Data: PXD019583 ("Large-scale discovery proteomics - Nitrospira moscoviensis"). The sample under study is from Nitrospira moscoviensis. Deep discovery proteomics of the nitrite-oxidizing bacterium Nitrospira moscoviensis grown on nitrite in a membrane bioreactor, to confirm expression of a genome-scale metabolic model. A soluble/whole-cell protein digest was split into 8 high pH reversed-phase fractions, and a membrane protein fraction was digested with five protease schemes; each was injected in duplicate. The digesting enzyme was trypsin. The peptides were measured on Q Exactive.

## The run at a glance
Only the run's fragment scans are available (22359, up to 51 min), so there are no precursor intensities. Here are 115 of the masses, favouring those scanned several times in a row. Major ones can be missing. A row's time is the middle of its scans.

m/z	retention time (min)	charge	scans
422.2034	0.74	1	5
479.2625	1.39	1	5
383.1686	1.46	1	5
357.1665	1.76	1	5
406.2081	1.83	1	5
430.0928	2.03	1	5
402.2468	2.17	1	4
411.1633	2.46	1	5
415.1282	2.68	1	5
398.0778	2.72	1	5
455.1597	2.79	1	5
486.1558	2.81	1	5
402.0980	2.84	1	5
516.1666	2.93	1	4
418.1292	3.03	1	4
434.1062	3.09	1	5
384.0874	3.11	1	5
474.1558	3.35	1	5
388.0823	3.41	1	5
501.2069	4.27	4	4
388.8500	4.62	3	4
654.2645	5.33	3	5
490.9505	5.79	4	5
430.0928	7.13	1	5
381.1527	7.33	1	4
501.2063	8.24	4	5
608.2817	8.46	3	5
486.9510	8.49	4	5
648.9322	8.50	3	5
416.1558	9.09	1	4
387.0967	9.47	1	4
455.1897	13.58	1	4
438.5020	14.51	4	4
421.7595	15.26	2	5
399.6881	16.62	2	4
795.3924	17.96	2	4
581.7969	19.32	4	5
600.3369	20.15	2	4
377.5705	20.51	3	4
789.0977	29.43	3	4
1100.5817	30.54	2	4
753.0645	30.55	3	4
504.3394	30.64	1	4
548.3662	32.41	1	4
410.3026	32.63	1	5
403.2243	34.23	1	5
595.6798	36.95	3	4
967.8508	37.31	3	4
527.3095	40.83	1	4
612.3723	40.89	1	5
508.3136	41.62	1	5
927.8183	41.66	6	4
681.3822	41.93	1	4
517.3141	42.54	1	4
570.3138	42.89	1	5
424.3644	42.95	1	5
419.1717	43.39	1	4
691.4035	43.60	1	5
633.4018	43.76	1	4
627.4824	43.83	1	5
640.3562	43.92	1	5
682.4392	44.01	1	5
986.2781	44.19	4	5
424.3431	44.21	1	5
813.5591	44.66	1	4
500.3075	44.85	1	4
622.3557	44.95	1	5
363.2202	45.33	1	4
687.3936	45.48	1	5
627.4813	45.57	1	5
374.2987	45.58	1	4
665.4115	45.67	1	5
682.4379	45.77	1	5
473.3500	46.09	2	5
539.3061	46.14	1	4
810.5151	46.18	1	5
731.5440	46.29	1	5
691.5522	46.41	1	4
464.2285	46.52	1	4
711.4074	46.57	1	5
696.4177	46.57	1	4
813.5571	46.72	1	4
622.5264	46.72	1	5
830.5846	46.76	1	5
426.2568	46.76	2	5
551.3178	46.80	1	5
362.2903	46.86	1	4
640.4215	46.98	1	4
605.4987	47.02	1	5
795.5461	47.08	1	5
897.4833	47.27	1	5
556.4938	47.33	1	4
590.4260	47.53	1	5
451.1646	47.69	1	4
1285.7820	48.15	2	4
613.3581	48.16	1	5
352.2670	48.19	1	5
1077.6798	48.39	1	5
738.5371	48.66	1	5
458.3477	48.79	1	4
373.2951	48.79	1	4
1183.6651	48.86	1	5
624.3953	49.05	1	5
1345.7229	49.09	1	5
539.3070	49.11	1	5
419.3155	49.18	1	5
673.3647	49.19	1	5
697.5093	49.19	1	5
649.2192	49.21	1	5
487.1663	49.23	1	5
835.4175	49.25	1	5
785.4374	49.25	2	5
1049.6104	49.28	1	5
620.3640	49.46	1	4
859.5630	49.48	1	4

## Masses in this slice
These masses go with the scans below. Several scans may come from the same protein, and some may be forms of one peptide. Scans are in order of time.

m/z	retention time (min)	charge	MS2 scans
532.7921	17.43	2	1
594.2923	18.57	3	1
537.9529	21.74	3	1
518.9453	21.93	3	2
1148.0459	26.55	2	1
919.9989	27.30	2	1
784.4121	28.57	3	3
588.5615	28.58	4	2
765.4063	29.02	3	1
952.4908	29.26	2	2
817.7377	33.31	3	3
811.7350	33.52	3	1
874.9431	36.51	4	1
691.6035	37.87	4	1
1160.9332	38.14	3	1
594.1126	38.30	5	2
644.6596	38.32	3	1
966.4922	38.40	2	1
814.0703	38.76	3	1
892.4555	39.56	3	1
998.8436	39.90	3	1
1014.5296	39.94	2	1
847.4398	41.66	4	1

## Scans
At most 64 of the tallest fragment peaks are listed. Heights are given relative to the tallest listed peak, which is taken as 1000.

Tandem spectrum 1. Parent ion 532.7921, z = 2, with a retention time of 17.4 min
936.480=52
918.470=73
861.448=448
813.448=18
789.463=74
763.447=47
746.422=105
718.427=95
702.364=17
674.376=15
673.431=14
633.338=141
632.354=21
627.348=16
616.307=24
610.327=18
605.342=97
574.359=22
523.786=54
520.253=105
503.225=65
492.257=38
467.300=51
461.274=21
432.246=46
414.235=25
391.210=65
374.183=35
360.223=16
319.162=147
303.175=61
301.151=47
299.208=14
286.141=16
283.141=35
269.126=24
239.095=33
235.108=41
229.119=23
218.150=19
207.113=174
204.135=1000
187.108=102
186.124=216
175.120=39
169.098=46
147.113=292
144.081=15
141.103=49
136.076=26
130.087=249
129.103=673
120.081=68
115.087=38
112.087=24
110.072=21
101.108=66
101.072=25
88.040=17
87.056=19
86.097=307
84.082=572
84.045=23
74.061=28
Leading candidate: SFREILDGK (0.99)
Protein: ATP synthase subunit beta (atpD, A0A0K2G7Z8)
Fragment assignments: 204.135 [y(2)+], 129.103 [y(1)-H2O+], 84.082 [imm. K-NH3], 861.448 [b(7)+], 86.097 [imm. L/I], 147.113 [y(1)+], 130.087 [y(1)-NH3+], 207.113 [a(2)+], 319.162 [y(3)+], 633.338 [b(5)+], 746.422 [b(6)+], 520.253 [b(4)+], 187.108 [y(2)-NH3+], 605.342 [a(5)+], 718.427 [a(6)+], 918.470 [b(8)+], 120.081 [imm. F], 101.108 [imm. K], 503.225 [b(4)-NH3+], 391.210 [b(3)+], 523.786 [parent-H2O++], 301.151 [y(3)-H2O+], 432.246 [y(4)+], 235.108 [b(2)+], 492.257 [a(4)+], 374.183 [b(3)-NH3+], 414.235 [y(4)-H2O+], 616.307 [b(5)-NH3+], 112.087 [imm. R-NH3], 84.045 [imm. E-H2O], 229.119 [internal LD], 813.448 [y(7)-NH3+], 88.040 [imm. D], 286.141 [internal LDG], 674.376 [y(6)+]
Likely interfering peptide: KGLPAPM[+15.9949]NTVLTAAAK (3+), giving 186.124 [b(2)+], 218.150 [y(2)+], 299.208 [b(3)+], 360.223 [y(4)+], 461.274 [y(5)+], 467.300 [b(5)+], 574.359 [y(6)+]

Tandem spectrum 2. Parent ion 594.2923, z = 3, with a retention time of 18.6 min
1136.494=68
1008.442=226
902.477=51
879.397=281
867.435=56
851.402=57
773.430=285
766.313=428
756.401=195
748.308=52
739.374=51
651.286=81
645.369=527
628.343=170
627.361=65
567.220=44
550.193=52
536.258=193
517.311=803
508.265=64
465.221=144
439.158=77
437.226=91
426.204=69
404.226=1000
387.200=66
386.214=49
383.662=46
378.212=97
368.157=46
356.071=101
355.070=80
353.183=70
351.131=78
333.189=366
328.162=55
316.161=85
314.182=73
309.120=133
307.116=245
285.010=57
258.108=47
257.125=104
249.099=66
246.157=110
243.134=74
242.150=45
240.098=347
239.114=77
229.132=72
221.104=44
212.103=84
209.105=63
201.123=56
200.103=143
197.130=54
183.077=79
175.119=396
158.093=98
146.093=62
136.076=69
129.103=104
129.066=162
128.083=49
Leading candidate: unassigned
Several fragments fit a peptide of similar m/z: AQQHANDLEQQLASAR (3+), giving 175.119 [y(1)+], 200.103 [b(2)+], 246.157 [y(2)+], 328.162 [b(3)+], 333.189 [y(3)+], 404.226 [y(4)+], 465.221 [b(4)+], 517.311 [y(5)+], 536.258 [b(5)+], 645.369 [y(6)+], 773.430 [y(7)+]

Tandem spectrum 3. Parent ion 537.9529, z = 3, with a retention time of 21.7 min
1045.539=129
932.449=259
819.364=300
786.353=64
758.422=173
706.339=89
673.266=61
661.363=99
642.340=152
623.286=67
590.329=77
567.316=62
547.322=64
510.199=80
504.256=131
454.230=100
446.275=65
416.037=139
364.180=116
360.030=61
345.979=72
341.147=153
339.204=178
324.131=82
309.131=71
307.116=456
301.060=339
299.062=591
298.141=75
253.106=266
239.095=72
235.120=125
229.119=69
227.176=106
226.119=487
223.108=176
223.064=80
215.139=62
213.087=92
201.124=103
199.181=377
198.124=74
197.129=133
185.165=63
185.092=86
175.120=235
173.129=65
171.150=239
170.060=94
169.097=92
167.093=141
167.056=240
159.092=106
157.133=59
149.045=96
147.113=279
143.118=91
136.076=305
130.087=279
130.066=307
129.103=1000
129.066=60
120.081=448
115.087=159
Leading candidate: ILDPQIIGEEH[+57.0215]YK (0.70) or something unlisted (0.30)
Protein: ATP synthase subunit beta (atpD, A0A0K2G7Z8), if the peptide is right
Fragment assignments: 129.103 [y(1)-H2O+], 199.181 [a(2)+], 136.076 [imm. Y], 819.364 [y(6)+], 130.087 [y(1)-NH3+], 147.113 [y(1)+], 932.449 [y(7)+], 339.204 [internal PQI], 341.147 [internal DPQ], 504.256 [y(3)+], 1045.539 [y(8)+], 227.176 [b(2)+], 454.230 [internal LDPQ], 510.199 [internal GEEH[+57.0215]], 567.316 [b(5)+]

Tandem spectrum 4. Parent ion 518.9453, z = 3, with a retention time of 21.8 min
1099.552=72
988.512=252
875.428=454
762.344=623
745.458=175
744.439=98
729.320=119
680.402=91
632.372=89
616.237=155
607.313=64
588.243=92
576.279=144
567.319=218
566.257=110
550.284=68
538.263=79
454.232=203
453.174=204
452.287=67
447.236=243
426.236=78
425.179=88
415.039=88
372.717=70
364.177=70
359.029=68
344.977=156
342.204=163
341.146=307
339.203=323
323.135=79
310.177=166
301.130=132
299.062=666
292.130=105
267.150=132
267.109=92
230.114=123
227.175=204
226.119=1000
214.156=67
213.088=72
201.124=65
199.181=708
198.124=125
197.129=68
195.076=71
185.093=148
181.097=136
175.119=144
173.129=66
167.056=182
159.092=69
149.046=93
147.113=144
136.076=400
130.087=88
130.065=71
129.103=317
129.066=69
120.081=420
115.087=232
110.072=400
Leading candidate: ILDPQIIGEEHYK (0.99)
Protein: ATP synthase subunit beta (atpD, A0A0K2G7Z8)
Fragment assignments: 199.181 [a(2)+], 762.344 [y(6)+], 875.428 [y(7)+], 136.076 [imm. Y], 110.072 [imm. H], 339.203 [internal PQI], 129.103 [y(1)-H2O+], 341.146 [internal DPQ], 988.512 [y(8)+], 447.236 [y(3)+], 567.319 [b(5)+], 227.175 [b(2)+], 453.174 [internal GEEH], 454.232 [internal LDPQ], 310.177 [y(2)+], 342.204 [b(3)+], 147.113 [y(1)+], 576.279 [y(4)+], 680.402 [b(6)+], 130.087 [y(1)-NH3+], 1099.552 [y(9)-NH3+], 550.284 [b(5)-NH3+], 452.287 [internal PQII], 607.313 [y(10)++]

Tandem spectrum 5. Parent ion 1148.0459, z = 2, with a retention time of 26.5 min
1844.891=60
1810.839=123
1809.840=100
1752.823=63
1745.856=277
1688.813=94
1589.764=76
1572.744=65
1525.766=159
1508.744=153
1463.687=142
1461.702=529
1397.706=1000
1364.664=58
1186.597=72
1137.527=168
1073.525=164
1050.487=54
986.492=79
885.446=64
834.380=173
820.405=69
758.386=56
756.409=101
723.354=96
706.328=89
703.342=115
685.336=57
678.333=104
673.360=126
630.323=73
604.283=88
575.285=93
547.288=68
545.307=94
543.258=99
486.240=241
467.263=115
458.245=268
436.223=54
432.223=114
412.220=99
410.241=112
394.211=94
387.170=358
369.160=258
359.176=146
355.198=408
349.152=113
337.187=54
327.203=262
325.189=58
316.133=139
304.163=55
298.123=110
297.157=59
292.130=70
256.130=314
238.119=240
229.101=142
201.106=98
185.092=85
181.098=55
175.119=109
Leading candidate: MPSAVGYQPNLSTEM[+15.9949]GALQER (0.99)
Protein: ATP synthase subunit beta (atpD, A0A0K2G7Z8)
Fragment assignments: 1397.706 [y(13)-CH4SO+], 1461.702 [y(13)+], 355.198 [internal PSAV], 387.170 [b(4)+], 256.130 [internal PSA], 1745.856 [y(16)-CH4SO+], 458.245 [a(5)+], 369.160 [b(4)-H2O+], 486.240 [b(5)+], 238.119 [internal PSA-H2O], 834.380 [b(8)+], 1137.527 [y(10)+], 1073.525 [y(20)-H2O++], 1525.766 [y(14)-CH4SO+], 359.176 [a(4)+], 229.101 [b(2)+], 316.133 [b(3)+], 673.360 [y(6)+], 1810.839 [y(16)+ M+1], 432.223 [y(3)+], 349.152 [internal GYQ], 298.123 [b(3)-H2O+], 175.119 [y(1)+], 678.333 [a(7)+], 1809.840 [y(16)+], 543.258 [b(6)+], 412.220 [internal PNLS], 201.106 [a(2)+], 545.307 [y(4)+], 575.285 [internal PSAVGY], 706.328 [b(7)+], 986.492 [y(9)-CH4SO+], 1589.764 [y(14)+], 820.405 [y(7)+], 1572.744 [y(14)-NH3+], 885.446 [y(8)-CH4SO+], 1752.823 [y(15)+], 325.189 [internal PNL], 1364.664 [y(12)+], 304.163 [y(2)+], 1050.487 [y(9)+]

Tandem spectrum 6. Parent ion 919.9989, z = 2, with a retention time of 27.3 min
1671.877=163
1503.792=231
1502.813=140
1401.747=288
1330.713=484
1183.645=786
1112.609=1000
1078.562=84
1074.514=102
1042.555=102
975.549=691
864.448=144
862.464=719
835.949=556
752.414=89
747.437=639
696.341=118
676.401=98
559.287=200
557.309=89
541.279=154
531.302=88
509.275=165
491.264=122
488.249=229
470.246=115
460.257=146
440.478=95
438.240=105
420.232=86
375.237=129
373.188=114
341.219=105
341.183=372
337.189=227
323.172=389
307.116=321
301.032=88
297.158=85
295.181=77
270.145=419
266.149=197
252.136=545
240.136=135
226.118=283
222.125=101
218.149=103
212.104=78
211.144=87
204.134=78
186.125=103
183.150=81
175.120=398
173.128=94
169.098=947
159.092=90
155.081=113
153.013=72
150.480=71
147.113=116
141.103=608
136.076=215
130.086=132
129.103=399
Leading candidate: PAPATAFAHLDATTVLSR (0.99)
Protein: ATP synthase subunit beta (atpD, A0A0K2G7Z8)
Fragment assignments: 1112.609 [y(10)+], 169.098 [b(2)+], 1183.645 [y(11)+], 862.464 [y(8)+], 975.549 [y(9)+], 747.437 [y(7)+], 141.103 [a(2)+], 835.949 [y(16)++], 252.136 [internal PAT-H2O], 1330.713 [y(12)+], 270.145 [internal PAT], 175.120 [y(1)+], 341.183 [internal APAT], 1401.747 [y(13)+], 488.249 [internal PATAF], 337.189 [b(4)+], 559.287 [internal PATAFA], 266.149 [b(3)+], 509.275 [b(6)+], 864.448 [b(9)+], 1502.813 [y(14)+], 240.136 [internal APA], 375.237 [y(3)+], 491.264 [b(6)-H2O+], 438.240 [b(5)+], 676.401 [y(6)+]

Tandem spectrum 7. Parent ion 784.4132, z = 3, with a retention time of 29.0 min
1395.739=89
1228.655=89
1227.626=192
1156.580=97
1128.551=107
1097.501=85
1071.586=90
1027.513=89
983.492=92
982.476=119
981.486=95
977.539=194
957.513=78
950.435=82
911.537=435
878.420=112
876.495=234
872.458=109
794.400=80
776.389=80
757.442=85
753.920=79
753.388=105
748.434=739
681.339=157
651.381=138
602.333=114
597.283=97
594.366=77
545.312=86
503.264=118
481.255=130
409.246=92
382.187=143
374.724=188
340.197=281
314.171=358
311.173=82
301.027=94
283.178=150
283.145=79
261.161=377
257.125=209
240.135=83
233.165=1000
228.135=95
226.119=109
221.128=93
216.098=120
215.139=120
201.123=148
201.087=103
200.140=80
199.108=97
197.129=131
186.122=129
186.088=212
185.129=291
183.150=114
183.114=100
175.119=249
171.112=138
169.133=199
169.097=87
Leading candidate: FLSQPFHVAEAFTGAPGK[+57.0215]YVK (0.85) or something unlisted (0.15)
Protein: ATP synthase subunit beta (atpD, A0A0K2G7Z8)
Fragment assignments: 233.165 [a(2)+], 748.434 [y(6)+], 261.161 [b(2)+], 340.197 [internal PGK[+57.0215]], 876.495 [y(8)+], 977.539 [y(9)+], 1227.626 [b(11)+], 374.724 [y(6)++], 681.339 [internal PFHVAE], 382.187 [internal PFH], 651.381 [y(5)+], 481.255 [internal PFHV], 503.264 [internal PGK[+57.0215]Y], 602.333 [internal PGK[+57.0215]YV], 226.119 [internal GAP], 1156.580 [b(10)+], 409.246 [y(3)+], 1395.739 [y(13)+], 594.366 [y(4)+]

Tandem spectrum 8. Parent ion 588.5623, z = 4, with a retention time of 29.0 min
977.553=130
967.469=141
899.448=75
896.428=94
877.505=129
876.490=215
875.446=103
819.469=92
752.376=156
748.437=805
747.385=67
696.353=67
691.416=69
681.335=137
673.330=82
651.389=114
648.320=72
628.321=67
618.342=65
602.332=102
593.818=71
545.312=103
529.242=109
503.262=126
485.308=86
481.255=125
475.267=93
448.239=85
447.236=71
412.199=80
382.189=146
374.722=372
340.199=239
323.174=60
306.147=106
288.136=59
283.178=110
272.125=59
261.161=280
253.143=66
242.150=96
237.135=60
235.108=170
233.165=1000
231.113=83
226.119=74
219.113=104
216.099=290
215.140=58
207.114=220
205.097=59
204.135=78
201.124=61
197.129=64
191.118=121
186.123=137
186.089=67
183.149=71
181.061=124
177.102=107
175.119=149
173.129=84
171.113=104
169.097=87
Leading candidate: FLSQPFHVAEAFTGAPGK[+57.0215]YVK (0.20) or FLSQPFHVAEAFTGAPGKYVK[+57.0215] (0.15) or something unlisted (0.65)
The fragments leave the site open.
Protein: ATP synthase subunit beta (atpD, A0A0K2G7Z8), if the peptide is right
Fragment assignments for the first candidate: 233.165 [a(2)+], 748.437 [y(6)+], 374.722 [y(6)++], 261.161 [b(2)+], 340.199 [internal PGK[+57.0215]], 876.490 [y(8)+], 382.189 [internal PFH], 681.335 [internal PFHVAE], 977.553 [y(9)+], 503.262 [internal PGK[+57.0215]Y], 481.255 [internal PFHV], 651.389 [y(5)+], 306.147 [internal FTG], 602.332 [internal PGK[+57.0215]YV], 819.469 [y(7)+], 226.119 [internal GAP], 648.320 [b(18)+++], 288.136 [internal FTG-H2O], 272.125 [internal AEA]

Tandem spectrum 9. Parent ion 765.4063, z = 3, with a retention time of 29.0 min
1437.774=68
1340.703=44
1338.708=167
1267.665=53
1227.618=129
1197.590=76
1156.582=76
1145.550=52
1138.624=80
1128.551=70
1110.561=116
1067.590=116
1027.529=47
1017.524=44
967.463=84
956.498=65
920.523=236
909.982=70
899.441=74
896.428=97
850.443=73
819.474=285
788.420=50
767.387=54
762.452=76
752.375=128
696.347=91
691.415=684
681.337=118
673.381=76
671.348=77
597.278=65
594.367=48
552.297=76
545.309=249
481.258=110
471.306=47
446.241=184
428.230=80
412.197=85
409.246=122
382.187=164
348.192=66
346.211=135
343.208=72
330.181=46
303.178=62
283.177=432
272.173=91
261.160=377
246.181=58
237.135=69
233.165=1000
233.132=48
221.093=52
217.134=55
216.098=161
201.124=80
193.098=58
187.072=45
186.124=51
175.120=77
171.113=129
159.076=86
Relative to scan 7, this peptide measures about 57.02 Da lighter. Shared peaks include scan 7's b(2)+, b(10)+, b(11)+ and y(3)+. Shifted by that mass, divided by the ion's charge: scan 7's y(5)+ to 594.367, y(6)+ to 691.415, y(6)++ to 346.211, y(8)+ to 819.474, y(9)+ to 920.523.
Leading candidate: FLSQPFHVAEAFTGAPGKYVK (0.99)
Protein: ATP synthase subunit beta (atpD, A0A0K2G7Z8)
Fragment assignments: 233.165 [a(2)+], 691.415 [y(6)+], 283.177 [internal PGK], 261.160 [b(2)+], 819.474 [y(8)+], 545.309 [internal PGKYV], 920.523 [y(9)+], 446.241 [internal PGKY], 1338.708 [y(13)+], 382.187 [internal PFH], 216.098 [internal SQ], 346.211 [y(6)++], 171.113 [internal VA], 1227.618 [b(11)+], 409.246 [y(3)+], 681.337 [internal PFHVAE], 1067.590 [y(10)+], 481.258 [internal PFHV], 159.076 [internal TG], 201.124 [internal LS], 1138.624 [y(11)+], 1156.582 [b(10)+], 552.297 [internal PFHVA], 762.452 [y(7)+], 909.982 [y(17)++], 237.135 [internal HV], 1437.774 [y(14)+], 348.192 [b(3)+], 956.498 [b(8)+], 246.181 [y(2)+], 1267.665 [y(12)+], 186.124 [internal GK], 594.367 [y(5)+], 1027.529 [b(9)+], 330.181 [b(3)-H2O+], 1017.524 [y(19)++]

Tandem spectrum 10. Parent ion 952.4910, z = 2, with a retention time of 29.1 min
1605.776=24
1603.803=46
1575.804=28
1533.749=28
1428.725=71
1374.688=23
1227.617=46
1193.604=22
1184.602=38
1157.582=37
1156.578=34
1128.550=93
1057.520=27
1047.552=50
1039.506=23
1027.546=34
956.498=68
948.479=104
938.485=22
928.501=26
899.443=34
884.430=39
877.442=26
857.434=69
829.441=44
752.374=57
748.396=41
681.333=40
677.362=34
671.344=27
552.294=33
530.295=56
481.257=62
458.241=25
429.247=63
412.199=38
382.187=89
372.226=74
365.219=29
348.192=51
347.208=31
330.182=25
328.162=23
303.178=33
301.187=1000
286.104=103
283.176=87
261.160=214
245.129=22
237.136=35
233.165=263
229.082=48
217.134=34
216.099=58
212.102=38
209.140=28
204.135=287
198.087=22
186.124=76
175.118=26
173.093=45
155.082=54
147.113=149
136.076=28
Compared with scan 9, the neutral mass is about 390.23 Da lighter. The peaks in common include that scan's b(2)+, b(3)+, b(8)+, b(9)+, b(10)+ and b(11)+. Shifted by that mass: scan 9's y(5)+ to 204.135 (y(2)+ here), y(6)+ to 301.187 (y(3)+ here), y(7)+ to 372.226 (y(4)+ here), y(8)+ to 429.247 (y(5)+ here), y(9)+ to 530.295 (y(6)+ here).
Leading candidate: FLSQPFHVAEAFTGAPGK (0.99)
Protein: ATP synthase subunit beta (atpD, A0A0K2G7Z8)
Fragment assignments: 301.187 [y(3)+], 204.135 [y(2)+], 233.165 [a(2)+], 261.160 [b(2)+], 147.113 [y(1)+], 948.479 [y(10)+], 382.187 [internal PFH], 283.176 [y(3)-H2O+], 186.124 [y(2)-H2O+], 372.226 [y(4)+], 1428.725 [y(14)+], 857.434 [b(7)+], 956.498 [b(8)+], 429.247 [y(5)+], 481.257 [internal PFHV], 216.099 [internal SQ], 530.295 [y(6)+], 155.082 [internal PG], 348.192 [b(3)+], 1047.552 [y(11)+], 1227.617 [b(11)+], 1603.803 [b(15)+], 829.441 [a(7)+], 748.396 [y(8)+], 681.333 [internal PFHVAE], 1184.602 [y(12)+], 1157.582 [b(10)+ M+1], 237.136 [internal HV], 677.362 [y(7)+], 1027.546 [b(9)+], 1156.578 [b(10)+], 217.134 [internal PF-CO], 552.294 [internal PFHVA], 1575.804 [a(15)+], 209.140 [internal HV-CO], 928.501 [a(8)+], 877.442 [y(9)+], 330.182 [b(3)-H2O+], 458.241 [b(4)-H2O+], 1374.688 [b(12)+], 245.129 [internal PF], 198.087 [internal SQ-H2O], 938.485 [b(8)-H2O+]

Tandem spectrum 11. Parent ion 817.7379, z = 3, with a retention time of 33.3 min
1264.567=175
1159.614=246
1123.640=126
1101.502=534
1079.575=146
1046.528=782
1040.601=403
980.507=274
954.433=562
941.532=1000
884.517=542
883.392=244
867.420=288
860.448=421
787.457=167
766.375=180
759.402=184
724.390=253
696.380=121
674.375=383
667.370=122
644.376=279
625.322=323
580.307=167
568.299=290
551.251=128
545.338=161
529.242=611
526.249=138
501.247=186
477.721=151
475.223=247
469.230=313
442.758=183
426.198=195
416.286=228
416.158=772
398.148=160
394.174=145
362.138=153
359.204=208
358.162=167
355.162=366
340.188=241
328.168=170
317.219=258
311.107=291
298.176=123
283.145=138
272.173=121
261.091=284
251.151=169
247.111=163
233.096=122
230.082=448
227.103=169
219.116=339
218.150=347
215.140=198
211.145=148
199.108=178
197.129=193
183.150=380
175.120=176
Leading candidate: YDHLPEQAFYM[+15.9949]VGPIEEVVAK (0.99)
Protein: ATP synthase subunit beta (atpD, A0A0K2G7Z8)
Fragment assignments: 941.532 [y(9)+], 416.158 [b(3)+], 529.242 [b(4)+], 954.433 [b(8)+], 884.517 [y(8)+], 1101.502 [b(9)+], 1040.601 [y(10)+], 674.375 [y(6)+], 183.150 [internal LP-CO], 355.162 [internal PEQ], 218.150 [y(2)+], 219.116 [internal AF], 469.230 [internal PIEE], 311.107 [internal YM[+15.9949]], 568.299 [internal PIEEV], 261.091 [b(2)-H2O+], 317.219 [y(3)+], 883.392 [b(7)+], 340.188 [internal LPE], 416.286 [y(4)+], 426.198 [internal PEQA], 501.247 [a(4)+], 442.758 [y(8)++], 199.108 [internal PE-CO], 1264.567 [b(10)+], 227.103 [internal PE], 251.151 [internal HL], 787.457 [y(7)+], 358.162 [internal EEV], 247.111 [internal M[+15.9949]V], 398.148 [b(3)-H2O+], 477.721 [b(8)++], 211.145 [internal LP], 551.251 [b(9)++], 1123.640 [y(11)-CH4SO+], 667.370 [internal PIEEVV]

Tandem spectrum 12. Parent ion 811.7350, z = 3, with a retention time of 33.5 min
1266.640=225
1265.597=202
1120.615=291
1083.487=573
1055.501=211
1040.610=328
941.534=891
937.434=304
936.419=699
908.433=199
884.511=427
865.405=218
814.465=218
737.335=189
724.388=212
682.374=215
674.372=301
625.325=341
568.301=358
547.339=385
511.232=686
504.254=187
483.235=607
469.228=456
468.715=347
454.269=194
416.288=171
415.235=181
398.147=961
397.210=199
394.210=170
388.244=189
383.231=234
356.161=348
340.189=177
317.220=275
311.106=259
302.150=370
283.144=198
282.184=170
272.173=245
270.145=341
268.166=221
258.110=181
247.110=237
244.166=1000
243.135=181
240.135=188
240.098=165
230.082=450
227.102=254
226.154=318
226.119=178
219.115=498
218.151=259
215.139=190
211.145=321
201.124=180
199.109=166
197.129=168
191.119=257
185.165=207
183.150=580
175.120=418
Against scan 11, this peptide measures about 18.01 Da lighter. Recurring here: scan 11's y(2)+, y(3)+, y(4)+, y(6)+, y(8)+, y(9)+ and y(10)+. Moved by the same mass, divided by the ion's charge: that scan's b(3)+ to 398.147, b(4)+ to 511.232, b(8)+ to 936.419, b(8)++ to 468.715, b(9)+ to 1083.487.
Leading candidate: YD[-18.0106]HLPEQAFYM[+15.9949]VGPIEEVVAK (0.85) or something unlisted (0.15)
Protein: ATP synthase subunit beta (atpD, A0A0K2G7Z8)
Fragment assignments: 398.147 [b(3)+], 941.534 [y(9)+], 936.419 [b(8)+], 511.232 [b(4)+], 483.235 [a(4)+], 1083.487 [b(9)+], 469.228 [internal PIEE], 884.511 [y(8)+], 568.301 [internal PIEEV], 468.715 [b(8)++], 1040.610 [y(10)+], 674.372 [y(6)+], 317.220 [y(3)+], 218.151 [y(2)+], 268.166 [internal GPI], 1055.501 [a(9)+], 908.433 [a(8)+], 397.210 [internal GPIE], 201.124 [y(2)-NH3+], 340.189 [internal LPE], 416.288 [y(4)+]

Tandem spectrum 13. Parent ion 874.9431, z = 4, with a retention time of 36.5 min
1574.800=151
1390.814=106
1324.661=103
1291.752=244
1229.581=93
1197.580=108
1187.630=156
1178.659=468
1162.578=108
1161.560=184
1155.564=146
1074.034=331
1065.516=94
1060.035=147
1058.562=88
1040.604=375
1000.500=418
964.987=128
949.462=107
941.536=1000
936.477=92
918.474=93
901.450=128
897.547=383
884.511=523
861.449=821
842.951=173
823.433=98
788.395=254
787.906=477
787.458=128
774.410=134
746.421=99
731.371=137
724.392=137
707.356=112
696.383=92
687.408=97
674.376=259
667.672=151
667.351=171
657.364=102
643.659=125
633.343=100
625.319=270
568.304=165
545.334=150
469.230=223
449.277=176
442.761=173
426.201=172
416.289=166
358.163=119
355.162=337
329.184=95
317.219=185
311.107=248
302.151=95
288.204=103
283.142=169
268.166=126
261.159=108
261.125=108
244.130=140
Against scan 11, this peptide measures about 1045.55 Da heavier. The peaks in common include that scan's y(3)+, y(4)+, y(6)+, y(7)+, y(8)+, y(8)++, y(9)+ and y(10)+. Moved by the same mass, divided by the ion's charge: scan 11's b(4)+ to 1574.800 (b(13)+ here), b(8)++ to 1000.500 (b(17)++ here), b(9)++ to 1074.034 (b(18)++ here).
Leading candidate: SFREILDGKYDHLPEQAFYM[+15.9949]VGPIEEVVAK (0.99)
Protein: ATP synthase subunit beta (atpD, A0A0K2G7Z8)
Fragment assignments: 941.536 [y(9)+], 861.449 [b(7)+], 884.511 [y(8)+], 787.906 [b(13)++], 1000.500 [b(17)++], 1040.604 [y(10)+], 355.162 [internal PEQ], 1074.034 [b(18)++], 674.376 [y(6)+], 311.107 [internal YM[+15.9949]], 469.230 [internal PIEE], 317.219 [y(3)+], 442.761 [y(8)++], 426.201 [internal PEQA], 667.351 [y(12)-NH3++], 416.289 [y(4)+], 568.304 [internal PIEEV], 1187.630 [y(11)+], 1574.800 [b(13)+], 545.334 [y(5)+], 1155.564 [b(19)++], 731.371 [b(12)++], 787.458 [y(7)+], 964.987 [b(16)++], 901.450 [b(8)-NH3+], 268.166 [internal GPI], 643.659 [b(16)+++], 358.163 [internal EEV], 1324.661 [b(11)+], 633.343 [b(5)+], 746.421 [b(6)+], 329.184 [y(6)-NH3++], 1065.516 [b(18)-NH3++], 918.474 [b(8)+]

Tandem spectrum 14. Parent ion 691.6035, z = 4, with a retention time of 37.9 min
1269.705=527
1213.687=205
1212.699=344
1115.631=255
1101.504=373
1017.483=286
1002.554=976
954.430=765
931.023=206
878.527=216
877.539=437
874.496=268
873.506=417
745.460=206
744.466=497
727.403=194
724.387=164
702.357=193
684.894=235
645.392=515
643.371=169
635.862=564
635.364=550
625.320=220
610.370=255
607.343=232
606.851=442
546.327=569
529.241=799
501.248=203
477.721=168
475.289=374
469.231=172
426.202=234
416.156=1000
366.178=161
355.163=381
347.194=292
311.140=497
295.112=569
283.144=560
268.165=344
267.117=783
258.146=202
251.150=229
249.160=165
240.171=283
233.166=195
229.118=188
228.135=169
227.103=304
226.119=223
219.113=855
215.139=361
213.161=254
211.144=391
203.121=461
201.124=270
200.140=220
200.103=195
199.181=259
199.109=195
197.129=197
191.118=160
Against scan 11, the neutral mass is about 312.19 Da heavier. The peaks in common include that scan's b(3)+, b(4)+, b(8)+, b(8)++ and b(9)+.
Leading candidate: YDHLPEQAFYMVGPIEEVVAKAEK (0.99)
Protein: ATP synthase subunit beta (atpD, A0A0K2G7Z8)
Fragment assignments: 416.156 [b(3)+], 1002.554 [y(9)+], 219.113 [internal AF], 529.241 [b(4)+], 267.117 [internal YM-CO], 954.430 [b(8)+], 295.112 [internal YM], 546.327 [y(5)+], 635.862 [y(12)++ M+1], 283.144 [internal FY-CO], 635.364 [y(12)++], 1269.705 [y(12)+], 645.392 [y(6)+], 744.466 [y(7)+], 311.140 [internal FY], 606.851 [y(11)++], 873.506 [y(8)+], 211.144 [internal LP], 355.163 [internal PEQ], 475.289 [y(4)+], 1101.504 [b(9)+], 268.165 [internal GPI], 1212.699 [y(11)+], 227.103 [internal PE], 347.194 [y(3)+], 201.124 [internal EV-CO], 1115.631 [y(10)+], 684.894 [y(13)++], 426.202 [internal PEQA], 251.150 [internal HL], 200.140 [internal AK], 501.248 [a(4)+], 258.146 [y(2)-H2O+], 199.109 [internal PE-CO], 200.103 [internal QA], 229.118 [internal EV], 469.231 [internal PIEE], 477.721 [b(8)++], 366.178 [internal DHL], 191.118 [internal AF-CO]

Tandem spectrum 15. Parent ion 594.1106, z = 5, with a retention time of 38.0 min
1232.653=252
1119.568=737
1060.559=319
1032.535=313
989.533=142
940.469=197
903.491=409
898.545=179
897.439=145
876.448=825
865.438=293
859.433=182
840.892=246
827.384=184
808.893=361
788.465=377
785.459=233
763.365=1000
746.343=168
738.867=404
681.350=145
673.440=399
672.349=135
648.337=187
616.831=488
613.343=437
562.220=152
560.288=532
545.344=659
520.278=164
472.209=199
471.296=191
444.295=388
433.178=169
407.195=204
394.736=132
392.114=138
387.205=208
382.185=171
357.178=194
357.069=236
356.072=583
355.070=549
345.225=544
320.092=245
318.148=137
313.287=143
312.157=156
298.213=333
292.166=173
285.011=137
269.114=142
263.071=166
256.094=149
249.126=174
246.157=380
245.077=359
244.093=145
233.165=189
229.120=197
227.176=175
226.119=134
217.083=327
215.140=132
Leading candidate: YKDLQDIIAILGM[+15.9949]DELSEDDKTVVAR (0.99)
Protein: ATP synthase subunit beta (atpD, A0A0K2G7Z8)
Fragment assignments: 763.365 [b(6)+], 876.448 [b(7)+], 1119.568 [y(10)+], 545.344 [y(5)+], 345.225 [y(3)+], 560.288 [y(10)++], 616.831 [y(11)++], 903.491 [y(8)+], 738.867 [y(13)++], 673.440 [y(6)+], 444.295 [y(4)+], 246.157 [y(2)+], 788.465 [y(7)+], 808.893 [y(15)-CH4SO++], 245.077 [internal DE], 298.213 [internal IIA], 217.083 [internal SE], 1032.535 [y(9)+], 865.438 [y(16)-CH4SO++], 1232.653 [y(11)+], 840.892 [y(15)++], 320.092 [internal GM[+15.9949]D], 407.195 [b(3)+], 229.120 [internal DL], 357.178 [internal DLQ], 648.337 [b(5)+], 227.176 [internal II], 292.166 [b(2)+], 382.185 [b(6)++], 433.178 [internal LGM[+15.9949]D], 746.343 [b(6)-NH3+], 263.071 [internal M[+15.9949]D], 520.278 [b(4)+], 897.439 [y(16)++], 244.093 [internal QD], 681.350 [y(12)++], 989.533 [b(8)+], 392.114 [internal M[+15.9949]DE], 318.148 [internal LGM[+15.9949]], 672.349 [y(12)-H2O++], 394.736 [y(7)++]

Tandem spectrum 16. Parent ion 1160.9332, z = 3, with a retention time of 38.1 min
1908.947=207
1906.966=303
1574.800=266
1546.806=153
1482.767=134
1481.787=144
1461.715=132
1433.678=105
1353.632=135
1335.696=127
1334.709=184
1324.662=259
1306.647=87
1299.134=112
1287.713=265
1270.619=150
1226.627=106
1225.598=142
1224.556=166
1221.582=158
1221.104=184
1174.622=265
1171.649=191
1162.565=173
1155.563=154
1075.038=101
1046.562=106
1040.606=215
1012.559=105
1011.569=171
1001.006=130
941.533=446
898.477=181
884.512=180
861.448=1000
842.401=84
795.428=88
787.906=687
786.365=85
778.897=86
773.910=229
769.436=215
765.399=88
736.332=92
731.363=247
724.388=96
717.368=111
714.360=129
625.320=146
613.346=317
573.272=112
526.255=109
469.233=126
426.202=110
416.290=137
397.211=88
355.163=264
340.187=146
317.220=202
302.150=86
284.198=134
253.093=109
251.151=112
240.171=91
Against scan 13, the neutral mass is about 15.97 Da lighter. The peaks in common include that scan's b(13)+, b(13)++, b(19)++, y(3)+, y(4)+, y(8)+, y(9)+ and y(10)+. Moved by the same mass: scan 13's y(11)+ to 1171.649.
Leading candidate: SFREILDGKYDHLPEQAFYMVGPIEEVVAK (0.90)
Protein: ATP synthase subunit beta (atpD, A0A0K2G7Z8)
Fragment assignments: 861.448 [b(7)+], 787.906 [b(13)++], 941.533 [y(9)+], 1906.966 [y(17)+], 1574.800 [b(13)+], 355.163 [internal PEQ], 1324.662 [b(11)+], 731.363 [b(12)++], 1040.606 [y(10)+], 317.220 [y(3)+], 1171.649 [y(11)+], 1221.104 [b(20)++], 1334.709 [y(12)+], 884.512 [y(8)+], 1155.563 [b(19)++], 1546.806 [a(13)+], 1270.619 [b(21)++], 340.187 [internal LPE], 1481.787 [y(13)+], 416.290 [y(4)+], 1461.715 [b(12)+], 469.233 [internal PIEE], 251.151 [internal HL], 1299.134 [b(22)++], 573.272 [internal PEQAF], 426.202 [internal PEQA], 253.093 [internal DH], 1046.562 [b(9)+], 736.332 [internal PEQAFY], 397.211 [internal GPIE], 1306.647 [b(11)-H2O+], 778.897 [b(13)-H2O++]

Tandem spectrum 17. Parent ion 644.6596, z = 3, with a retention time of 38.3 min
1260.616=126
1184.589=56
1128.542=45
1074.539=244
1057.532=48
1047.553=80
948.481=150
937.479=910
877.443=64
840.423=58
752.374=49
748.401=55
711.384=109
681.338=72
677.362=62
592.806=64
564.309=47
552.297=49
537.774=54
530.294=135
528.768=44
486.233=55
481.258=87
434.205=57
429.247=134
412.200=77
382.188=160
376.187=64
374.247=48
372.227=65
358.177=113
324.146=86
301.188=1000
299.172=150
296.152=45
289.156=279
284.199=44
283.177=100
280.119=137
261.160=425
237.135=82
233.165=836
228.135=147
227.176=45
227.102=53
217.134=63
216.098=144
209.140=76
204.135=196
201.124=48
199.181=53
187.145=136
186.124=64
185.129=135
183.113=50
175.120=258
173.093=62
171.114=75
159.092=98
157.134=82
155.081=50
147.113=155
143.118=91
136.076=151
Compared with scan 10, the neutral mass is about 27.99 Da heavier. The peaks in common include that scan's y(4)+, y(5)+, y(6)+, y(7)+, y(8)+, y(9)+, y(10)+ and y(11)+. Shifted by that mass: that scan's b(2)+ to 289.156, b(3)+ to 376.187.
Leading candidate: [+27.9949]-FLSQPFHVAEAFTGAPGK (0.85) or something unlisted (0.15)
Protein: ATP synthase subunit beta (atpD, A0A0K2G7Z8)
Fragment assignments: 301.188 [y(3)+], 261.160 [a(2)+], 289.156 [b(2)+], 204.135 [y(2)+], 382.188 [internal PFH], 147.113 [y(1)+], 948.481 [y(10)+], 530.294 [y(6)+], 429.247 [y(5)+], 358.177 [b(3)-H2O+], 283.177 [y(3)-H2O+], 481.258 [internal PFHV], 1047.553 [y(11)+], 681.338 [internal PFHVAE], 372.227 [y(4)+], 592.806 [y(12)++], 186.124 [y(2)-H2O+], 376.187 [b(3)+], 877.443 [y(9)+], 677.362 [y(7)+], 486.233 [b(4)-H2O+], 748.401 [y(8)+], 752.374 [b(13)++], 552.297 [internal PFHVA]

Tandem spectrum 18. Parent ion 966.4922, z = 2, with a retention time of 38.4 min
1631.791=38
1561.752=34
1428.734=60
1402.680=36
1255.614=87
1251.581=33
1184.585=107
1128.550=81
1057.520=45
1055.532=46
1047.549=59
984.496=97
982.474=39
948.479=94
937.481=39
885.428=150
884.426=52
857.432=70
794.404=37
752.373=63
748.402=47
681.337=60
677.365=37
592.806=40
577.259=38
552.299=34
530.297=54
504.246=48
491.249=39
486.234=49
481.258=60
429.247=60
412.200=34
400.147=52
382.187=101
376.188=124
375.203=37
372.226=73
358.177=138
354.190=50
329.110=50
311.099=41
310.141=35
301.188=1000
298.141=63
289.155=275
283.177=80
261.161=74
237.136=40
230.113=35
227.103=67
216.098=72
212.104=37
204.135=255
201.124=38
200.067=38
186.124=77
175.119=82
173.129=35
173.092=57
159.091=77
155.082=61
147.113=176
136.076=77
Same neutral mass as scan 17, at another charge and at about the same time. The peaks in common include that scan's y(4)+, y(5)+, y(6)+, y(7)+, y(8)+, y(10)+, y(11)+ and y(12)++.
Leading candidate: [+27.9949]-FLSQPFHVAEAFTGAPGK (0.85) or something unlisted (0.15)
Protein: ATP synthase subunit beta (atpD, A0A0K2G7Z8)
Fragment assignments: 301.188 [y(3)+], 289.155 [b(2)+], 204.135 [y(2)+], 147.113 [y(1)+], 885.428 [b(7)+], 358.177 [b(3)-H2O+], 376.188 [b(3)+], 1184.585 [b(10)+], 382.187 [internal PFH], 984.496 [b(8)+], 948.479 [y(10)+], 1255.614 [b(11)+], 283.177 [y(3)-H2O+], 186.124 [y(2)-H2O+], 261.161 [a(2)+], 372.226 [y(4)+], 216.098 [internal SQ], 857.432 [a(7)+], 752.373 [b(13)++], 155.082 [internal PG], 1428.734 [y(14)+], 429.247 [y(5)+], 481.258 [internal PFHV], 681.337 [internal PFHVAE], 1047.549 [y(11)+], 530.297 [y(6)+], 884.426 [b(17)-H2O++], 486.234 [b(4)-H2O+], 504.246 [b(4)+], 748.402 [y(8)+], 1055.532 [b(9)+], 592.806 [y(12)++], 237.136 [internal HV], 201.124 [internal LS], 1631.791 [b(15)+], 212.104 [internal TGA-H2O], 677.365 [y(7)+], 1402.680 [b(12)+], 173.129 [internal LS-CO], 230.113 [internal TGA]

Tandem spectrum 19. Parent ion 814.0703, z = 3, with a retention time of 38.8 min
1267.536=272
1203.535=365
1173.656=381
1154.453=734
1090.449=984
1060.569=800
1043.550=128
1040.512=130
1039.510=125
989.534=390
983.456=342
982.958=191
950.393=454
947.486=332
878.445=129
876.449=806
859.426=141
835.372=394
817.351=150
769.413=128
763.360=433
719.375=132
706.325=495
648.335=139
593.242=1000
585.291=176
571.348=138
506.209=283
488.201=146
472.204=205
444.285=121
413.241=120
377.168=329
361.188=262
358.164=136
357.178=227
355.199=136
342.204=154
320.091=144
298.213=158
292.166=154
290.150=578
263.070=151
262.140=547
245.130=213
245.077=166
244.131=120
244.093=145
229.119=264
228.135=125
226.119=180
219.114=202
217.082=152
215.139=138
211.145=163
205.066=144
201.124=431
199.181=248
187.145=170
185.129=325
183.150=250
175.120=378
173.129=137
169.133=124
Relative to scan 15, the neutral mass is about 526.33 Da lighter. The peaks in common include scan 15's b(2)+, b(5)+, b(6)+, b(7)+ and b(8)+. Shifted by that mass: that scan's y(7)+ to 262.140 (y(2)+ here), y(8)+ to 377.168 (y(3)+ here), y(9)+ to 506.209 (y(4)+ here), y(10)+ to 593.242 (y(5)+ here), y(11)+ to 706.325 (y(6)+ here).
Leading candidate: YKDLQDIIAILGM[+15.9949]DELSEDDK (0.99)
Protein: ATP synthase subunit beta (atpD, A0A0K2G7Z8)
Fragment assignments: 593.242 [y(5)+], 1090.449 [y(10)-CH4SO+], 876.449 [b(7)+], 1060.569 [b(9)+], 1154.453 [y(10)+], 262.140 [y(2)+], 706.325 [y(6)+], 950.393 [y(8)+], 763.360 [b(6)+], 201.124 [internal LS], 835.372 [y(7)+], 989.534 [b(8)+], 1173.656 [b(10)+], 1203.535 [y(11)-CH4SO+], 377.168 [y(3)+], 185.129 [internal IA], 506.209 [y(4)+], 1267.536 [y(11)+], 229.119 [internal DL], 357.178 [internal DLQ], 472.204 [internal DLQD], 245.077 [internal DE], 298.213 [internal IIA], 292.166 [b(2)+], 342.204 [internal DII], 217.082 [internal SE], 263.070 [internal M[+15.9949]D], 817.351 [y(7)-H2O+], 488.201 [y(4)-H2O+], 244.093 [internal QD], 320.091 [internal GM[+15.9949]D], 205.066 [internal GM[+15.9949]], 859.426 [b(7)-NH3+], 648.335 [b(5)+], 173.129 [internal LS-CO], 358.164 [internal DEL], 1043.550 [b(9)-NH3+], 244.131 [y(2)-H2O+], 413.241 [internal DIIA]

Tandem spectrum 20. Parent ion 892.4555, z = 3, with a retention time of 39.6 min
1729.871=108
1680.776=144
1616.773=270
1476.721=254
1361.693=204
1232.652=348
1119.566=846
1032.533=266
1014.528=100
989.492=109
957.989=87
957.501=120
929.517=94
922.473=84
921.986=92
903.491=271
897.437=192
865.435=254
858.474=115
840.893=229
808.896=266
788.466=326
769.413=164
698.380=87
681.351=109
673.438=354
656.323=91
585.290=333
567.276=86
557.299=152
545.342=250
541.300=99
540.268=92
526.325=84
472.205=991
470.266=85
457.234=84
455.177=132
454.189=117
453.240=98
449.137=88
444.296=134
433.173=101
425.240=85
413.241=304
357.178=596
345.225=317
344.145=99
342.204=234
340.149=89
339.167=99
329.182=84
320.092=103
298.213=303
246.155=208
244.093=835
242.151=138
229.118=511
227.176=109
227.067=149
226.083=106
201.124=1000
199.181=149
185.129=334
Relative to scan 15, the neutral mass is about 291.17 Da lighter. Shared peaks include scan 15's y(7)+, y(8)+, y(9)+, y(10)+, y(11)+, y(12)++, y(15)++ and y(16)++. Moved by the same mass: that scan's b(6)+ to 472.205 (b(4)+ here), b(7)+ to 585.290 (b(5)+ here).
Leading candidate: DLQDIIAILGM[+15.9949]DELSEDDKTVVAR (0.99)
Protein: ATP synthase subunit beta (atpD, A0A0K2G7Z8)
Fragment assignments: 201.124 [a(2)+], 472.205 [b(4)+], 1119.566 [y(10)+], 244.093 [internal QD], 357.178 [b(3)+], 229.118 [b(2)+], 673.438 [y(6)+], 1232.652 [y(11)+], 185.129 [internal IA], 585.290 [b(5)+], 788.466 [y(7)+], 345.225 [y(3)+], 413.241 [internal DIIA], 298.213 [internal IIA], 903.491 [y(8)+], 1616.773 [y(15)-CH4SO+], 808.896 [y(15)-CH4SO++], 1032.533 [y(9)+], 1476.721 [y(13)+], 865.435 [y(16)-CH4SO++], 545.342 [y(5)+], 342.204 [internal DII], 840.893 [y(15)++], 246.155 [y(2)+], 1361.693 [y(12)+], 897.437 [y(16)++], 769.413 [b(7)+], 199.181 [internal II-CO], 1680.776 [y(15)+], 242.151 [internal LQ], 444.296 [y(4)+], 455.177 [b(4)-NH3+], 957.501 [y(18)-CH4SO++], 989.492 [y(18)++], 227.176 [internal II], 681.351 [y(12)++], 1729.871 [y(16)-CH4SO+], 320.092 [internal GM[+15.9949]D], 433.173 [internal LGM[+15.9949]D], 1014.528 [y(9)-H2O+], 339.167 [b(3)-H2O+], 340.149 [b(3)-NH3+], 449.137 [internal GM[+15.9949]DE], 698.380 [b(6)+], 567.276 [b(5)-H2O+], 329.182 [a(3)+]

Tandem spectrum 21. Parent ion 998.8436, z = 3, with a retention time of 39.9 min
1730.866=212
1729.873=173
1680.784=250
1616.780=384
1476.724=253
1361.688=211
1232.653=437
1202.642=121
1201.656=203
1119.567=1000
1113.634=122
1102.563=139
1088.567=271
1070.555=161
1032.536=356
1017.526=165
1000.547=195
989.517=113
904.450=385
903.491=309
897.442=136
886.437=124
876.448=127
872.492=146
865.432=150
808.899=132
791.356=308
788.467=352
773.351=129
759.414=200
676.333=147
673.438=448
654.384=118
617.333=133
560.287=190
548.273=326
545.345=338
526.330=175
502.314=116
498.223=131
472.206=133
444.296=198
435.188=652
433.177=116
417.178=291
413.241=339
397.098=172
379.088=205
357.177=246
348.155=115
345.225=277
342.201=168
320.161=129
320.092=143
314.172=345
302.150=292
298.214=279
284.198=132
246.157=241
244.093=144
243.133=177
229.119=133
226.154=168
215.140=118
Compared with scan 15, this peptide measures about 27.99 Da heavier. Shared peaks include scan 15's y(6)+, y(7)+, y(8)+, y(9)+, y(10)+, y(10)++, y(11)+ and y(16)++. Moved by the same mass: scan 15's b(2)+ to 320.161, b(3)+ to 435.188, b(4)+ to 548.273, b(5)+ to 676.333, b(6)+ to 791.356.
Leading candidate: [+27.9949]-YKDLQDIIAILGM[+15.9949]DELSEDDKTVVAR (0.90)
Protein: ATP synthase subunit beta (atpD, A0A0K2G7Z8)
Fragment assignments: 1119.567 [y(10)+], 435.188 [b(3)+], 673.438 [y(6)+], 1232.653 [y(11)+], 904.450 [b(7)+], 1616.780 [b(14)-NH3+], 1032.536 [y(9)+], 788.467 [y(7)+], 413.241 [internal DIIA], 545.345 [y(5)+], 548.273 [b(4)+], 903.491 [y(8)+], 791.356 [b(6)+], 302.150 [b(2)-H2O+], 417.178 [b(3)-H2O+], 298.214 [internal IIA], 345.225 [y(3)+], 1088.567 [b(9)+], 1476.724 [y(13)+], 1680.784 [y(15)+], 357.177 [internal DLQ], 246.157 [y(2)+], 1730.866 [y(16)-CH4SO+ M+1], 1361.688 [y(12)+], 1201.656 [b(10)+], 444.296 [y(4)+], 560.287 [y(10)++], 243.133 [internal EL], 1729.873 [y(16)-CH4SO+], 342.201 [internal DII], 1017.526 [b(8)+], 1070.555 [b(9)-H2O+], 865.432 [y(16)-CH4SO++], 676.333 [b(5)+], 244.093 [internal QD], 320.092 [internal GM[+15.9949]D], 897.442 [y(16)++], 229.119 [internal DL], 472.206 [internal DLQD], 284.198 [internal ILG], 808.899 [b(14)-NH3++], 773.351 [b(6)-H2O+], 320.161 [b(2)+], 876.448 [a(7)+], 886.437 [b(7)-H2O+], 215.140 [internal EL-CO], 433.177 [internal LGM[+15.9949]D]

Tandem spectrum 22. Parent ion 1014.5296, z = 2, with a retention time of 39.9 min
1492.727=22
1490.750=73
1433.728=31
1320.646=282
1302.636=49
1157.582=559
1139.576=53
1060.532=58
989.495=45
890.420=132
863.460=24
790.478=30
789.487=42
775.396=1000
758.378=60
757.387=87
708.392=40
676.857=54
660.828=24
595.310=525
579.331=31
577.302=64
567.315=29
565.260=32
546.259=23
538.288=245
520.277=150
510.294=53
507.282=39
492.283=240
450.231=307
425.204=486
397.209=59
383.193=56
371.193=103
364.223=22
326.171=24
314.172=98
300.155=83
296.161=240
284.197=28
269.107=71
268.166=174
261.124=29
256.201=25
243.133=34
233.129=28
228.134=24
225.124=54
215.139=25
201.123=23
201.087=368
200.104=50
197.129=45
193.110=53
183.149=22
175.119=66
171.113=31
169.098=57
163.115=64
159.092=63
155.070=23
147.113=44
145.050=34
Leading candidate: [-17.0265]-QLAELGIYPAVDPLDSTSR (0.90)
Protein: ATP synthase subunit beta (atpD, A0A0K2G7Z8)
Fragment assignments: 775.396 [y(7)+], 1157.582 [y(11)+], 595.310 [b(6)+], 425.204 [b(4)+], 201.087 [internal AE], 450.231 [y(4)+], 1320.646 [y(12)+], 538.288 [b(5)+], 296.161 [b(3)+], 268.166 [a(3)+], 520.277 [b(5)-H2O+], 890.420 [y(8)+], 371.193 [internal AELG], 314.172 [internal LAE], 757.387 [y(7)-H2O+], 300.155 [internal ELG], 1490.750 [y(14)+], 175.119 [y(1)+], 577.302 [b(6)-H2O+], 397.209 [a(4)+], 1060.532 [y(10)+], 169.098 [internal PA], 383.193 [internal PAVD], 225.124 [b(2)+], 510.294 [a(5)+], 1139.576 [y(11)-H2O+], 1302.636 [y(12)-H2O+], 197.129 [a(2)+], 989.495 [y(9)+], 708.392 [b(7)+], 243.133 [internal EL], 565.260 [y(5)+], 171.113 [internal LG], 1433.728 [y(13)+], 567.315 [a(6)+], 261.124 [internal YP], 233.129 [internal YP-CO], 284.197 [internal LGI], 215.139 [internal EL-CO], 660.828 [y(12)++], 326.171 [internal DPL]

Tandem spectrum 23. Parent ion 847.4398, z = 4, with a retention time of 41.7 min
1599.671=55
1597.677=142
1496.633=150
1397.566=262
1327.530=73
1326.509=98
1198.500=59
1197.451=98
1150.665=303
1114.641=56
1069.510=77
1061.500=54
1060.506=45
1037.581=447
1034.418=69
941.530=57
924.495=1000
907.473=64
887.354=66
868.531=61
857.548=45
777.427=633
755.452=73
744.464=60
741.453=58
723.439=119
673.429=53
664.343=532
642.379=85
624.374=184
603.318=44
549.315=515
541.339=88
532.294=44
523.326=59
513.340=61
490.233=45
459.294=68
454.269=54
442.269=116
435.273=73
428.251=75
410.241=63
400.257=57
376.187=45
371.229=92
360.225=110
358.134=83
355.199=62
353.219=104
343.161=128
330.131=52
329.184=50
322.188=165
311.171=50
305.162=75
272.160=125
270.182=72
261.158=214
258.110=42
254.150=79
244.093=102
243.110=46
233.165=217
Leading candidate: VGLTGLTVAEYFRDEENQDVLLFIDNIFR (0.99)
Protein: ATP synthase subunit beta (atpD, A0A0K2G7Z8)
Fragment assignments: 924.495 [y(7)+], 777.427 [y(6)+], 664.343 [y(5)+], 549.315 [y(4)+], 1037.581 [y(8)+], 1150.665 [y(9)+], 233.165 [internal LF-CO], 261.158 [internal LF], 624.374 [b(7)-H2O+], 322.188 [y(2)+], 343.161 [internal QDV], 272.160 [internal GLT], 723.439 [b(8)-H2O+], 353.219 [b(4)-H2O+], 244.093 [internal EN], 371.229 [b(4)+], 541.339 [b(6)+], 642.379 [b(7)+], 358.134 [internal NQD], 254.150 [internal GLT-H2O], 1069.510 [b(19)++], 428.251 [b(5)+], 305.162 [y(2)-NH3+], 435.273 [y(3)+], 270.182 [b(3)+], 907.473 [y(7)-NH3+], 410.241 [b(5)-H2O+], 513.340 [a(6)+], 523.326 [b(6)-H2O+], 741.453 [b(8)+], 941.530 [b(10)+], 400.257 [a(5)+], 329.184 [internal GLTG], 243.110 [internal NQ], 376.187 [internal FID], 490.233 [internal FIDN], 1060.506 [b(19)-H2O++], 532.294 [y(4)-NH3+]

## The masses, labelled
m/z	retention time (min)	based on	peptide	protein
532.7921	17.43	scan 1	SFREILDGK	atpD
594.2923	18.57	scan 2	unassigned	-
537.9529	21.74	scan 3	ILDPQIIGEEH[+57.0215]YK (uncertain)	atpD, if the peptide is right
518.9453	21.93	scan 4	ILDPQIIGEEHYK	atpD
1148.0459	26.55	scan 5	MPSAVGYQPNLSTEM[+15.9949]GALQER	atpD
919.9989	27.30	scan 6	PAPATAFAHLDATTVLSR	atpD
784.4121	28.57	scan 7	FLSQPFHVAEAFTGAPGK[+57.0215]YVK	atpD
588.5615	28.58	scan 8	FLSQPFHVAEAFTGAPGK[+57.0215]YVK (only a guess)	atpD, if the peptide is right
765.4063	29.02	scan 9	FLSQPFHVAEAFTGAPGKYVK	atpD
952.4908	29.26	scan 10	FLSQPFHVAEAFTGAPGK	atpD
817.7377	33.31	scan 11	YDHLPEQAFYM[+15.9949]VGPIEEVVAK	atpD
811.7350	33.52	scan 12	YD[-18.0106]HLPEQAFYM[+15.9949]VGPIEEVVAK	atpD
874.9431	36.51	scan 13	SFREILDGKYDHLPEQAFYM[+15.9949]VGPIEEVVAK	atpD
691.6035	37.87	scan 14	YDHLPEQAFYMVGPIEEVVAKAEK	atpD
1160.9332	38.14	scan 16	SFREILDGKYDHLPEQAFYMVGPIEEVVAK	atpD
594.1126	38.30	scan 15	YKDLQDIIAILGM[+15.9949]DELSEDDKTVVAR	atpD
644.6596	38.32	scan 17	[+27.9949]-FLSQPFHVAEAFTGAPGK	atpD
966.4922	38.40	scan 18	[+27.9949]-FLSQPFHVAEAFTGAPGK	atpD
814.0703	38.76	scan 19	YKDLQDIIAILGM[+15.9949]DELSEDDK	atpD
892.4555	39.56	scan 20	DLQDIIAILGM[+15.9949]DELSEDDKTVVAR	atpD
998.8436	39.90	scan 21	[+27.9949]-YKDLQDIIAILGM[+15.9949]DELSEDDKTVVAR	atpD
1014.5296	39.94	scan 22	[-17.0265]-QLAELGIYPAVDPLDSTSR	atpD
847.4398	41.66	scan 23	VGLTGLTVAEYFRDEENQDVLLFIDNIFR	atpD

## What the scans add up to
- Scans 1, 4, 5, 6, 7, 9, 10, 11, 12, 13, 14, 15, 16, 17, 18, 19, 20, 21, 22 and 23: 14 peptides of ATP synthase subunit beta (atpD, A0A0K2G7Z8). These scans cover residues 235-263, 278-298, 323-372, 384-409, 416-436 and 443-475 of its 480 residues. Scans 3 and 8 may belong here too.